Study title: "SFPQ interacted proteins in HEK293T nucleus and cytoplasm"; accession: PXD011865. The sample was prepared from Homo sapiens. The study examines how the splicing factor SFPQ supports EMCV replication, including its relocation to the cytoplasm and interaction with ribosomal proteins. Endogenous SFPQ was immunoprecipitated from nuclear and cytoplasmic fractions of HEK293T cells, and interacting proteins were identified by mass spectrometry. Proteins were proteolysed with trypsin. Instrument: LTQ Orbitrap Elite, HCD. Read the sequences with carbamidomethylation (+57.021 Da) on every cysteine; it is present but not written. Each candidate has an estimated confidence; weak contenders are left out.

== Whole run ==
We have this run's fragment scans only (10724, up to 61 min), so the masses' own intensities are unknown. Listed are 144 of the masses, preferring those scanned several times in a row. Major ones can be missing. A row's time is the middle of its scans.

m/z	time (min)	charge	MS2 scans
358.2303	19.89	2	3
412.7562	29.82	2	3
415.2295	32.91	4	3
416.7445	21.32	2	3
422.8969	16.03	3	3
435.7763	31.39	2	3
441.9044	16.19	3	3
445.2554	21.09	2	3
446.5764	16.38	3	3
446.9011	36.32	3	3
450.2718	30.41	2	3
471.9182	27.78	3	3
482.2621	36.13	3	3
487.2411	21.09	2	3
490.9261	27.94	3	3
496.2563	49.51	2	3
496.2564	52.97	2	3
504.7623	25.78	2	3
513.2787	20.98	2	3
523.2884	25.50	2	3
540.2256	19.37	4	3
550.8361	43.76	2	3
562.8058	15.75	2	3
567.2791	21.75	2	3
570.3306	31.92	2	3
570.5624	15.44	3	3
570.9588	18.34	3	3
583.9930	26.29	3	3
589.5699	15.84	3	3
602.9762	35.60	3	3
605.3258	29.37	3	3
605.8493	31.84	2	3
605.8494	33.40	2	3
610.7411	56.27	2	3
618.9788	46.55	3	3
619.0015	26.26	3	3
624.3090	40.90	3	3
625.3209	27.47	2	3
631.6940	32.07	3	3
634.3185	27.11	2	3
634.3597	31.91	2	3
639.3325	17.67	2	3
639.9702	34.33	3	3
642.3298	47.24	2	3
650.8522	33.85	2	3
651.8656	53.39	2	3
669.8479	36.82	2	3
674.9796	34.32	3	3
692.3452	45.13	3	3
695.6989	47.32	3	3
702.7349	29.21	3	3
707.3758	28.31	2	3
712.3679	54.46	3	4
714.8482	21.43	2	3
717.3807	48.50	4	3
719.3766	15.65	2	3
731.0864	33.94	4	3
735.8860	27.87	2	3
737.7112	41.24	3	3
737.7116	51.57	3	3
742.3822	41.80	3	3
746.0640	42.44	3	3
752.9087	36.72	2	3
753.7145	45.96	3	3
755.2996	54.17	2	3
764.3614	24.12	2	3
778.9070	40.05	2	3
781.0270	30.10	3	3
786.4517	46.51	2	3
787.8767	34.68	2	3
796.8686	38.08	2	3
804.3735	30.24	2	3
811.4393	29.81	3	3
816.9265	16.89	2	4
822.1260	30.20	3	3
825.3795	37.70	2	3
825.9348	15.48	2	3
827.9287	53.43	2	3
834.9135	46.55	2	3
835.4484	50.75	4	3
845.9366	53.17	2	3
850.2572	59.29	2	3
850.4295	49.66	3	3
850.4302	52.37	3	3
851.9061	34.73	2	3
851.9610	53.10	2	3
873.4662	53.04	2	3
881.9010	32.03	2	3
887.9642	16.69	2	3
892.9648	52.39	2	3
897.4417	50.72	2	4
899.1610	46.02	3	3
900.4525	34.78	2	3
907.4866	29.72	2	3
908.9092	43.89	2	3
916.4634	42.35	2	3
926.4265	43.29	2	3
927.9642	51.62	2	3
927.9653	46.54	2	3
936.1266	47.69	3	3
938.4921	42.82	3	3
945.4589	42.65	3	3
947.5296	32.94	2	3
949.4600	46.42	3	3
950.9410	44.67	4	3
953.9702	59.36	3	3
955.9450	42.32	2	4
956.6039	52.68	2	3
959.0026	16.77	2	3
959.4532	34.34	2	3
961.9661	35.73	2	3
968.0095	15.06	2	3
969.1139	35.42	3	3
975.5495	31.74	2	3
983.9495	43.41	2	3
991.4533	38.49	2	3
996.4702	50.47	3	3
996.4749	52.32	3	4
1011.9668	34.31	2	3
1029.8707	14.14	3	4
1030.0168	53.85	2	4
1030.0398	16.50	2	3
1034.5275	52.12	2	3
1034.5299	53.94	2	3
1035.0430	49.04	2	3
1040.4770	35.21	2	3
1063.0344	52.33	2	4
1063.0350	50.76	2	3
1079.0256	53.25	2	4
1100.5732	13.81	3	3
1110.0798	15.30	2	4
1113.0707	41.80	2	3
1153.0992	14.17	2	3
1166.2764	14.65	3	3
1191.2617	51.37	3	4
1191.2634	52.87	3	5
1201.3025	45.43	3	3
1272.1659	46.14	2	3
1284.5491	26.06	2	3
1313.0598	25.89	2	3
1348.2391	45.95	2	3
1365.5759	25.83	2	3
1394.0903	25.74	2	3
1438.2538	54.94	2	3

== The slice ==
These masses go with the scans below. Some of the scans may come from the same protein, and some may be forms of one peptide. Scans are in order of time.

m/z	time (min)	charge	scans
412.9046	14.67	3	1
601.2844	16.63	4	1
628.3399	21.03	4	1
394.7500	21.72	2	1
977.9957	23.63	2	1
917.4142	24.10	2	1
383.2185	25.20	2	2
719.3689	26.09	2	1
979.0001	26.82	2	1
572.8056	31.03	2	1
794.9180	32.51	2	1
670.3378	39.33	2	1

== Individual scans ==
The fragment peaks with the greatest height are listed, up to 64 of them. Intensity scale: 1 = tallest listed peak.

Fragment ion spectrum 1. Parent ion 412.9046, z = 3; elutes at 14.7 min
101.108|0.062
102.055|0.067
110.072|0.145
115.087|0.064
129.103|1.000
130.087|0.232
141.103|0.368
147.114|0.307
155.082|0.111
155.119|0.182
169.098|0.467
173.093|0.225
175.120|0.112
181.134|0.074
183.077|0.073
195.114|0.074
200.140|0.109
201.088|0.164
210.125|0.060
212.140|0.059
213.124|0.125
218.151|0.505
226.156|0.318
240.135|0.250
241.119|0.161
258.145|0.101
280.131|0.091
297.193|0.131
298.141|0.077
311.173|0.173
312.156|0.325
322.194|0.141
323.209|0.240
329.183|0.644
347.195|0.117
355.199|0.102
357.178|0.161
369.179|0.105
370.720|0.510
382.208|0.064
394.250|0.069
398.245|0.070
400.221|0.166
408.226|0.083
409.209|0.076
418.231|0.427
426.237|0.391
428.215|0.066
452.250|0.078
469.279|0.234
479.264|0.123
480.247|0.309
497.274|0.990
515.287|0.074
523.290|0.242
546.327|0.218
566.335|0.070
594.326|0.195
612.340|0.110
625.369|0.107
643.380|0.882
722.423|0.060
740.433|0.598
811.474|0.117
Peak labels:
  101.108 a1
  102.055 Imm-E
  129.103 y1-H2O
  130.087 y1-NH3
  141.103 internal AP-CO
  147.114 y1
  169.098 internal AP
  173.093 internal EA-CO
  183.077 internal EA-H2O
  195.114 internal PP
  200.140 y2-H2O
  201.088 internal EA
  218.151 y2
  226.156 internal PK
  240.135 b2-H2O
  241.119 b2-NH3
  258.145 b2
  280.131 internal EAP-H2O
  297.193 internal PKA
  298.141 internal EAP
  311.173 b3-H2O
  312.156 b3-NH3
  322.194 y6^2+
  323.209 internal PPK
  329.183 b3
  347.195 y3
  369.179 internal EAPA
  370.720 y7^2+
  394.250 internal APPK
  398.245 a4
  400.221 y4-H2O
  408.226 b4-H2O
  409.209 b4-NH3
  418.231 y4
  426.237 b4
  469.279 a5
  479.264 b5-H2O
  480.247 b5-NH3
  497.274 b5
  523.290 internal PPKAE
  546.327 y5
  566.335 a6
  594.326 b6
  625.369 y6-H2O
  643.380 y6
  722.423 y7-H2O
  740.433 y7
  811.474 y8
Sequence: KEAPAPPKAEAK
Probability: 99%
Not ruled out: -
Protein: Large ribosomal subunit protein uL23 (RPL23A, P62750)

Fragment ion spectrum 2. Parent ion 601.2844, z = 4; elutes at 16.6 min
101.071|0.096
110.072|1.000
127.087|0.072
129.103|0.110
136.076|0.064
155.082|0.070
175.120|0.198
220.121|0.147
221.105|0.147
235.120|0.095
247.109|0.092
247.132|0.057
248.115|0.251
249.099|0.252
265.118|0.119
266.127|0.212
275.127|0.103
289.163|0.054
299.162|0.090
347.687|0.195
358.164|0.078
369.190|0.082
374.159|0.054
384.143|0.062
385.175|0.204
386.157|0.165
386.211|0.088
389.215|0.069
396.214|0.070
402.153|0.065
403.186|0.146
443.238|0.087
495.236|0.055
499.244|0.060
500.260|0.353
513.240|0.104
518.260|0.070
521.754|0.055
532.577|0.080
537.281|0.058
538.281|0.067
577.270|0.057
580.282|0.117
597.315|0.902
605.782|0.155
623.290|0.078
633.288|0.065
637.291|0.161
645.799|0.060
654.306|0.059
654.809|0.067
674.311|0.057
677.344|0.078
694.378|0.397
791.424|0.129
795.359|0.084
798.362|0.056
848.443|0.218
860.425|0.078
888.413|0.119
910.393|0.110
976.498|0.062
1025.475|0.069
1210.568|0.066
Peak labels:
  175.120 y1
  389.215 y3
  518.260 y4
  633.288 y5
Sequence: KPKPERPPSSSSSDSDSDEVDR
Probability: 60%
Not ruled out: -
Protein: Hepatoma-derived growth factor-related protein 2 (HDGFL2, Q7Z4V5), if the peptide is right

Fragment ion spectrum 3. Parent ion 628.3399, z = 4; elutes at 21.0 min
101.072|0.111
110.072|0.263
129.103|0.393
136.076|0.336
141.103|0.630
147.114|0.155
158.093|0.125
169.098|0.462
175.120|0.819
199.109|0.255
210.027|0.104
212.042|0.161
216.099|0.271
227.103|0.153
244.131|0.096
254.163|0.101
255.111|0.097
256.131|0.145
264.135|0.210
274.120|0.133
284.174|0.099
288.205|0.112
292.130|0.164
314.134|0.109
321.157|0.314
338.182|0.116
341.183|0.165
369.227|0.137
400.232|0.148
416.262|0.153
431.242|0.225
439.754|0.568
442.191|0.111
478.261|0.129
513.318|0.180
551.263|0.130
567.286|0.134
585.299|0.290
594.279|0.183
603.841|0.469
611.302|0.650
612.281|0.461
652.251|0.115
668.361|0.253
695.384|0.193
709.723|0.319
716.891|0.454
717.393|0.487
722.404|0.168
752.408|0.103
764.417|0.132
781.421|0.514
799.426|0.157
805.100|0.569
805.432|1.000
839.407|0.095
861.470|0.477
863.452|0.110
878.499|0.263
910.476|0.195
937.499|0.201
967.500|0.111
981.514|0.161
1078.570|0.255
Peak labels:
  101.072 Imm-Q
  141.103 a2
  158.093 y1-NH3
  169.098 b2
  175.120 y1
  199.109 internal PE-CO
  216.099 internal SQ
  227.103 internal PE
  254.163 internal PR
  256.131 b3
  314.134 internal PES
  400.232 y3
  431.242 y7-NH3^2+
  439.754 y7^2+
  478.261 y12^3+
  603.841 y10^2+
  668.361 y11^2+
  695.384 internal PRPESK
  709.723 y18^3+
  716.891 y12^2+
  717.393 y12^2+ 13C
  752.408 y19^3+
  764.417 y6-NH3
  781.421 y20^3+
  805.100 y21^3+
  805.432 y21^3+ 13C
  861.470 y7-NH3
  878.499 y7
  937.499 y16^2+
  1078.570 b10
Sequence: PASQPRPESKPESQIPPQRPQR
Probability: 99%
Not ruled out: -
Protein: Ras GTPase-activating protein-binding protein 1 (G3BP1, Q13283)

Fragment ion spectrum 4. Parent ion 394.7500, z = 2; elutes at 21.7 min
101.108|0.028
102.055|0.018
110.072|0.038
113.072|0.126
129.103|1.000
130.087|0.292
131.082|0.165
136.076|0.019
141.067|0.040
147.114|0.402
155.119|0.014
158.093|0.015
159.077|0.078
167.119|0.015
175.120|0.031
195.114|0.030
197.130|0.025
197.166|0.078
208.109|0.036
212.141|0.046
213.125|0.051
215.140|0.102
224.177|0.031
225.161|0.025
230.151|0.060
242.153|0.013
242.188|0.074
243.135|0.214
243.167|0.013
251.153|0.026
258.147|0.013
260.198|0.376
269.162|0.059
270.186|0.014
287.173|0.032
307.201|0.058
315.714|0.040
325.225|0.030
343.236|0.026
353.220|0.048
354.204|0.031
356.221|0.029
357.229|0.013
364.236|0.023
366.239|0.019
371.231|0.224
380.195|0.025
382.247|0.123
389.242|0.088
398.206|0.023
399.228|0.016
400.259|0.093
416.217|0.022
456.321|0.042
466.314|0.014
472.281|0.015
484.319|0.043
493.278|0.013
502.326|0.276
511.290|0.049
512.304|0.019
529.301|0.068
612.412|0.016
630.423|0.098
Peak labels:
  101.108 Imm-K
  102.055 Imm-E
  129.103 y1-H2O
  130.087 y1-NH3
  131.082 a2
  141.067 b2-H2O
  147.114 y1
  159.077 b2
  212.141 internal TK-H2O
  215.140 internal LE-CO
  230.151 internal TK
  242.188 y2-H2O
  243.135 internal LE
  260.198 y2
  269.162 b3-H2O
  287.173 b3
  307.201 y5-NH3^2+
  315.714 y5^2+
  325.225 internal TKL-H2O
  343.236 internal TKL
  356.221 internal LEI
  357.229 y6-H2O^2+
  366.239 y6^2+
  371.231 y3-H2O
  382.247 b4-H2O
  389.242 y3
  400.259 b4
  472.281 internal TKLE
  484.319 y4-H2O
  502.326 y4
  511.290 b5-H2O
  529.301 b5
  612.412 y5-H2O
  630.423 y5
Sequence: GTKLEIK
Probability: 99%
Not ruled out: -

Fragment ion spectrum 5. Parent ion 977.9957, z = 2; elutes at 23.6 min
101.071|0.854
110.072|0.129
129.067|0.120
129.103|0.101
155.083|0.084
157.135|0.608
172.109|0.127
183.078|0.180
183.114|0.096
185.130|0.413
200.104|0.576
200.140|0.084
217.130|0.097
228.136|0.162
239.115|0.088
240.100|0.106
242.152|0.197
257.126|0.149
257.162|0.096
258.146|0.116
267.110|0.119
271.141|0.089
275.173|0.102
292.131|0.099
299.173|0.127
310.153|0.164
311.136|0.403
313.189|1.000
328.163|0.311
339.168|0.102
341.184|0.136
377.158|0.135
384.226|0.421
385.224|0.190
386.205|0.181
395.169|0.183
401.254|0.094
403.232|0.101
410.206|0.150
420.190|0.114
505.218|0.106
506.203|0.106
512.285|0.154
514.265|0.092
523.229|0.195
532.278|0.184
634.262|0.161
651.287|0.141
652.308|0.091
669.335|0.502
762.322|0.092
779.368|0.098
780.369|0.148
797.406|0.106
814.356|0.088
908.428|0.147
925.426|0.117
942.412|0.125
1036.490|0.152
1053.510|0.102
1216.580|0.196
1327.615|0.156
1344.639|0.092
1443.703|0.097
Peak labels:
  101.071 Imm-Q
  110.072 Imm-H
  129.103 y1-H2O
  157.135 a2
  172.109 internal QA-CO
  185.130 b2
  200.104 internal QA
  200.140 internal QV-CO
  228.136 internal QV
  239.115 internal HE-CO
  242.152 internal LQ
  257.126 internal QQ
  257.162 y2-H2O
  258.146 y2-NH3
  267.110 internal HE
  275.173 y2
  292.131 internal QY
  299.173 internal AQV
  313.189 b3
  328.163 internal QAQ
  377.158 internal QHE-H2O
  384.226 b4
  385.224 y3-H2O
  386.205 y3-NH3
  395.169 internal QHE
  403.232 y3
  420.190 internal QYQ
  512.285 b5
  514.265 y4-H2O
  523.229 internal QQHE
  532.278 y4
  652.308 y5-NH3
  669.335 y5
  780.369 y6-NH3
  908.428 y7-NH3
  1036.490 y8-NH3
  1053.510 y8
  1216.580 y9
  1327.615 y10-NH3
  1344.639 y10
  1443.703 y11
Sequence: ALQAQVQYQQQHEQQK
Probability: 99%
Not ruled out: -
Protein: Spindle assembly abnormal protein 6 homolog (SASS6, Q6UVJ0)

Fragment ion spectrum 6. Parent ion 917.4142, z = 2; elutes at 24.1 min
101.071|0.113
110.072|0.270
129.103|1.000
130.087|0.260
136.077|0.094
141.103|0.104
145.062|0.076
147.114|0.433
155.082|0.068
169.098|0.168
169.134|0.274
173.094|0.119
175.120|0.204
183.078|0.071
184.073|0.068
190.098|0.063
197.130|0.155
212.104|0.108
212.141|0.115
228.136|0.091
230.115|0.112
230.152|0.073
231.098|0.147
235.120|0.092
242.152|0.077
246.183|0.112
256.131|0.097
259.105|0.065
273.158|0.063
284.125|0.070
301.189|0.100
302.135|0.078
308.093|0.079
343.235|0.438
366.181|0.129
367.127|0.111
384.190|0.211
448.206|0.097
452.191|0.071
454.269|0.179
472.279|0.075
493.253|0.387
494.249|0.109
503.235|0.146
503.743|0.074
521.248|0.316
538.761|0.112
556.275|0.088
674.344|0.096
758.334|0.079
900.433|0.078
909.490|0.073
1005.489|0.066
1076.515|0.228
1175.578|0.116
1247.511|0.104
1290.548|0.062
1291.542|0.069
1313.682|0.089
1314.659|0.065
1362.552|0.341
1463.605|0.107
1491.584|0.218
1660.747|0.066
Peak labels:
  129.103 y1-H2O
  130.087 y1-NH3
  145.062 b2
  147.114 y1
  184.073 b3-H2O
  246.183 y2
  259.105 b4
  343.235 y3
  454.269 y4-H2O
  472.279 y4
  1247.511 b13
  1362.552 b14
  1491.584 b15
Sequence: GSGGSSGDELREDDEPVK
Probability: 90%
Not ruled out: -
Protein: Hepatoma-derived growth factor-related protein 2 (HDGFL2, Q7Z4V5)

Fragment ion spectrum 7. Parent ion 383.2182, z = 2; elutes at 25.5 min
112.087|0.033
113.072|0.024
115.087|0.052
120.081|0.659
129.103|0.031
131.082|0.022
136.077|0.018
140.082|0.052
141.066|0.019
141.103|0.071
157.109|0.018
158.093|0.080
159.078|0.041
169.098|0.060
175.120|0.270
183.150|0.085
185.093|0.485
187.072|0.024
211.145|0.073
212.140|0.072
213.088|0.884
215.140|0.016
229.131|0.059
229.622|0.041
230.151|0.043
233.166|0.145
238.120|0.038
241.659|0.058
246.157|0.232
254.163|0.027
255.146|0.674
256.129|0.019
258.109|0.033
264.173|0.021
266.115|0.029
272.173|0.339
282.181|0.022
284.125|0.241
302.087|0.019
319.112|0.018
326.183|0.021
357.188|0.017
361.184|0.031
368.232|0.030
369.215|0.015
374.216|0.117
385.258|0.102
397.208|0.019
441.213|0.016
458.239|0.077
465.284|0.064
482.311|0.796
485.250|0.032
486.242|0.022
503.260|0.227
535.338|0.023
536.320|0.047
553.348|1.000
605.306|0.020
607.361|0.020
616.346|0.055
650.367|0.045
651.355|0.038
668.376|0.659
Peak labels:
  112.087 Imm-R-NH3
  141.103 a2
  157.109 y1-H2O
  158.093 y1-NH3
  159.078 internal AD-CO
  169.098 b2
  175.120 y1
  183.150 internal LP-CO
  187.072 internal AD
  211.145 internal LP
  241.659 y4^2+
  254.163 y2-H2O
  255.146 y2-NH3
  256.129 a3
  266.115 b3-H2O
  272.173 y2
  284.125 b3
  369.215 a4
  374.216 p-H2O^2+
  397.208 b4
  465.284 y4-NH3
  482.311 y4
  650.367 y6-H2O
  651.355 y6-NH3
  668.376 y6
Sequence: PADLPPR
Probability: 85%
Not ruled out: -

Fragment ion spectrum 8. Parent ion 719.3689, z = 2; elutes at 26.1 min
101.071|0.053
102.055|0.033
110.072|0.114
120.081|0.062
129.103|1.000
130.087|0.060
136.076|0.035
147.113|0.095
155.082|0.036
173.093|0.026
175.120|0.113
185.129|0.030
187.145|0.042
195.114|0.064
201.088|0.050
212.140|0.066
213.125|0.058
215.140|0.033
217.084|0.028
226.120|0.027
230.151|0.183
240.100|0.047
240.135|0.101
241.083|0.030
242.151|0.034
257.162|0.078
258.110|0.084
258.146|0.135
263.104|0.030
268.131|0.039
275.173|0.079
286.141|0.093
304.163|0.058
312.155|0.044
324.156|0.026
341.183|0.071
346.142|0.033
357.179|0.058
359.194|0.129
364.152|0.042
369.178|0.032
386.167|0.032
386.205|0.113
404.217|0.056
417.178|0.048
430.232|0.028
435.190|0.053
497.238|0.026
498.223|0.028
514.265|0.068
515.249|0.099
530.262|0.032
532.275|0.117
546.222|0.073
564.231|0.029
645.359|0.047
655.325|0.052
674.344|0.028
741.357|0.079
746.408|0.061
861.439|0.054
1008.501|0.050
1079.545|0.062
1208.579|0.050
Peak labels:
  101.071 Imm-Q
  102.055 Imm-E
  120.081 Imm-F
  129.103 y1-H2O
  130.087 y1-NH3
  147.113 y1
  212.140 b2-H2O
  213.125 b2-NH3
  230.151 b2
  257.162 y2-H2O
  258.146 y2-NH3
  275.173 y2
  341.183 b3-H2O
  346.142 internal FDT-H2O
  359.194 b3
  364.152 internal FDT
  386.167 internal QEQ
  386.205 y3-H2O
  404.217 y3
  430.232 b4
  435.190 internal AFDT
  514.265 y4-H2O
  515.249 y4-NH3
  532.275 y4
  645.359 y5
  746.408 y6
  861.439 y7
  1008.501 y8
  1079.545 y9
  1208.579 y10
Sequence: TKEAFDTIQEQK
Probability: 99%
Not ruled out: -
Protein: Spindle assembly abnormal protein 6 homolog (SASS6, Q6UVJ0)

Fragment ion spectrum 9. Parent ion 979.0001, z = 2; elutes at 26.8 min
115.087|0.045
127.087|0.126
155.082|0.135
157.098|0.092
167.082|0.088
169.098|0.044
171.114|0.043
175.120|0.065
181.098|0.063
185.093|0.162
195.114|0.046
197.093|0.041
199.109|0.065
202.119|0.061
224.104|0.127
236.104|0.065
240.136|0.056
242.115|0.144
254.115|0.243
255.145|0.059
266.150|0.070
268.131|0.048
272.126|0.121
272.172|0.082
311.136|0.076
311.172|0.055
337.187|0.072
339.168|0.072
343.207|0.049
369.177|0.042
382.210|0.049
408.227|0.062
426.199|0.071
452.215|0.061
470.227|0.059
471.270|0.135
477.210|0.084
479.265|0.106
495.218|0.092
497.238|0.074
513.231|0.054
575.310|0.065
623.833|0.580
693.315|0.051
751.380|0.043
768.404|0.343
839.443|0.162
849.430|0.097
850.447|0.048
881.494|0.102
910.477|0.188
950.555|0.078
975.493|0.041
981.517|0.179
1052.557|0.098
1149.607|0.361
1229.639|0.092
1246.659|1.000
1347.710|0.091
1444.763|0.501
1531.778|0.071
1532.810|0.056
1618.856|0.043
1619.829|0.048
Peak labels:
  127.087 a2
  155.082 b2
  157.098 internal PS-CO
  167.082 internal PS-H2O
  169.098 internal PA
  171.114 internal PT-CO
  175.120 y1
  181.098 internal PT-H2O
  185.093 internal PS
  195.114 internal PP
  199.109 internal PT
  224.104 b3-H2O
  240.136 internal PAA
  242.115 b3
  254.115 internal SPS-H2O
  255.145 y2-NH3
  266.150 internal PPA
  272.126 internal SPS
  272.172 y2
  311.172 a4
  337.187 internal PPAA
  339.168 b4
  343.207 y3
  369.177 internal PSPS
  382.210 internal PAAAA
  408.227 internal PPAAA
  426.199 b5
  470.227 internal PSSPT
  471.270 y4
  479.265 internal PPAAAA
  495.218 b6-H2O
  497.238 internal PAEQA
  513.231 b6
  575.310 y12^2+
  623.833 y13^2+
  751.380 y7-NH3
  768.404 y7
  839.443 y8
  849.430 y18-H2O^2+
  910.477 y9
  981.517 y10
  1052.557 y11
  1149.607 y12
  1229.639 y13-NH3
  1246.659 y13
  1347.710 y14
  1444.763 y15
Sequence: GPSPSSPTPPAAAAPAEQAPR
Probability: 99%
Not ruled out: -
Protein: Glucocorticoid-induced transcript 1 protein (GLCCI1, Q86VQ1)

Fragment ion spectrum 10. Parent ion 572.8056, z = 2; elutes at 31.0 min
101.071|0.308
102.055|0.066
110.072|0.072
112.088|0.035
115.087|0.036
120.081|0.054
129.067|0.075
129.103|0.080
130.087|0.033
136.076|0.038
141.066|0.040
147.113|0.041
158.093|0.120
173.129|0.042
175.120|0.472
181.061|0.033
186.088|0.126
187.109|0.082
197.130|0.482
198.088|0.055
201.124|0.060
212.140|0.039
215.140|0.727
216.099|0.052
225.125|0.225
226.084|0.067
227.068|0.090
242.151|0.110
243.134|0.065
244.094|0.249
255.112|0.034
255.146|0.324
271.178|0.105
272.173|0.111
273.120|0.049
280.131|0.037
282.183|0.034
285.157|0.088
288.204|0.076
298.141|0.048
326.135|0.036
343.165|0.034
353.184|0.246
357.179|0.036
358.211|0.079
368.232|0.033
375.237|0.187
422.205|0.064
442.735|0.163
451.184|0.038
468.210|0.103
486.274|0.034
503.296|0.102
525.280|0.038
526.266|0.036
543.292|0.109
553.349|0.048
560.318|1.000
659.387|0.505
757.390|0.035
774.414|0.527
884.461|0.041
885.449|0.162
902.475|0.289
Peak labels:
  101.071 Imm-Q
  102.055 a1
  112.088 Imm-R-NH3
  158.093 y1-NH3
  173.129 internal SL-CO
  175.120 y1
  186.088 internal GQ
  198.088 internal QS-H2O
  201.124 internal SL
  215.140 a2
  216.099 internal QS
  225.125 b2-H2O
  242.151 internal LQ
  243.134 b2
  244.094 internal QD
  255.112 internal GQS-H2O
  271.178 y2-NH3
  273.120 internal GQS
  285.157 internal VGQ
  288.204 y2
  343.165 internal QDV
  353.184 b3-H2O
  357.179 internal LQD
  358.211 y3-NH3
  375.237 y3
  442.735 y8-H2O^2+
  468.210 b4-H2O
  486.274 y4-NH3
  503.296 y4
  543.292 y5-NH3
  560.318 y5
  659.387 y6
  757.390 y7-NH3
  774.414 y7
  884.461 y8-H2O
  885.449 y8-NH3
  902.475 y8
Sequence: ELQDVGQSLR
Probability: 99%
Not ruled out: -
Protein: Spindle assembly abnormal protein 6 homolog (SASS6, Q6UVJ0)

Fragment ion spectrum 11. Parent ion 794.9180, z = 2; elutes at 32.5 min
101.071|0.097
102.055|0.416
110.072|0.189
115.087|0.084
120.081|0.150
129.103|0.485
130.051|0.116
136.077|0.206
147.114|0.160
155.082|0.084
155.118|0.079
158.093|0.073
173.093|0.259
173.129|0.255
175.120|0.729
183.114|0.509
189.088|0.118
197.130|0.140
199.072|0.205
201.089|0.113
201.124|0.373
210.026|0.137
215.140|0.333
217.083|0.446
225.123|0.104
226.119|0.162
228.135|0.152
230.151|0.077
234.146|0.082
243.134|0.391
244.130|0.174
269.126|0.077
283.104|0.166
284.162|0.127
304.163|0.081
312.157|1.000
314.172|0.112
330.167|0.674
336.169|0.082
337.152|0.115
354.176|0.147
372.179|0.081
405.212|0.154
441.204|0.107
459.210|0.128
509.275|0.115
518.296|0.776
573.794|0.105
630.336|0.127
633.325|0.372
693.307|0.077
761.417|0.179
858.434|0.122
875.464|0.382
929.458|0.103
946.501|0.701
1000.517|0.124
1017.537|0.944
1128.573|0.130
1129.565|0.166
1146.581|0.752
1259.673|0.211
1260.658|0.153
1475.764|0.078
Peak labels:
  102.055 Imm-E
  158.093 y1-NH3
  173.093 internal EA-CO
  173.129 a2
  175.120 y1
  183.114 b2-H2O
  189.088 internal SE-CO
  197.130 internal LT-H2O
  199.072 internal SE-H2O
  201.089 internal EA
  201.124 b2
  215.140 internal LT
  217.083 internal SE
  225.123 internal EL-H2O
  243.134 internal EL
  244.130 internal KD
  304.163 y2
  312.157 b3-H2O
  314.172 internal LEA
  330.167 b3
  372.179 internal ELE
  405.212 y3
  459.210 internal SELE
  509.275 y9^2+
  518.296 y4
  573.794 y10^2+
  630.336 y11^2+
  633.325 y5
  761.417 y6
  858.434 y7-NH3
  875.464 y7
  946.501 y8
  1000.517 y9-NH3
  1017.537 y9
  1128.573 y10-H2O
  1129.565 y10-NH3
  1146.581 y10
  1259.673 y11
Sequence: LSELEAANKDLTER
Probability: 99%
Not ruled out: -
Protein: Spindle assembly abnormal protein 6 homolog (SASS6, Q6UVJ0)

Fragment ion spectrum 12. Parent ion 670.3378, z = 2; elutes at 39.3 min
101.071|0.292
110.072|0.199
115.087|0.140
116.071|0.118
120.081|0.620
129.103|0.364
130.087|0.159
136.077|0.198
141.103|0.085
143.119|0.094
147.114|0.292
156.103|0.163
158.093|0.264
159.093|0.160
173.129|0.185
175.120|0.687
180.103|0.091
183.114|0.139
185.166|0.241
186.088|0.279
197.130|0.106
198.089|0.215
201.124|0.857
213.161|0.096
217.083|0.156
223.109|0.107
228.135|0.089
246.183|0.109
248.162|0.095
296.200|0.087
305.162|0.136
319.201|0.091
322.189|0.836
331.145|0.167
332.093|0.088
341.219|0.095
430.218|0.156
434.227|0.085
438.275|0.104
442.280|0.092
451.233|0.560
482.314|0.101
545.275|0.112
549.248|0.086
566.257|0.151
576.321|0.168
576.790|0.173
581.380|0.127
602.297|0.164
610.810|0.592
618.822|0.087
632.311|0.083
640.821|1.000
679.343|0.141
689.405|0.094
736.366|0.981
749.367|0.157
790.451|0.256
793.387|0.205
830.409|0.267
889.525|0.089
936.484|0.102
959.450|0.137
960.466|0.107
Peak labels:
  101.071 Imm-Q
  129.103 y1-H2O
  130.087 y1-NH3
  147.114 y1
  173.129 a2
  183.114 b2-H2O
  201.124 b2
  248.162 y2
  296.200 b3-H2O
  319.201 y3
  430.218 y8-H2O^2+
  434.227 y4
  749.367 y7
  960.466 y9-CH4SO
Sequence: LSLM[+15.9949]QSLDDATK picked at isotope +2
Probability: 85%
Not ruled out: LSLM[+15.9949]Q[+0.9840]SLDDATK picked at isotope +1 (5%)
Protein: Spindle assembly abnormal protein 6 homolog (SASS6, Q6UVJ0)

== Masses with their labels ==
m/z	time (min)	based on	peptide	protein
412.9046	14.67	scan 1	KEAPAPPKAEAK	RPL23A
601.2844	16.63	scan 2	KPKPERPPSSSSSDSDSDEVDR (uncertain)	HDGFL2, if the peptide is right
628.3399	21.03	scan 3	PASQPRPESKPESQIPPQRPQR	G3BP1
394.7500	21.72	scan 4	GTKLEIK	-
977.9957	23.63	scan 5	ALQAQVQYQQQHEQQK	SASS6
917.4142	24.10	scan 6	GSGGSSGDELREDDEPVK	HDGFL2
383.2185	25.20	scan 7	PADLPPR	-
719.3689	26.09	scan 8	TKEAFDTIQEQK	SASS6
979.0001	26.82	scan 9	GPSPSSPTPPAAAAPAEQAPR	GLCCI1
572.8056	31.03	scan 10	ELQDVGQSLR	SASS6
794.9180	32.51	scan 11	LSELEAANKDLTER	SASS6
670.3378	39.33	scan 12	LSLM[+15.9949]QSLDDATK picked at isotope +2	SASS6

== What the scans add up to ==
- Scans 5, 8, 10, 11 and 12: 5 peptides of Spindle assembly abnormal protein 6 homolog (SASS6, Q6UVJ0). These scans cover residues 165-176, 221-236, 254-267, 341-352 and 428-437 of its 657 residues.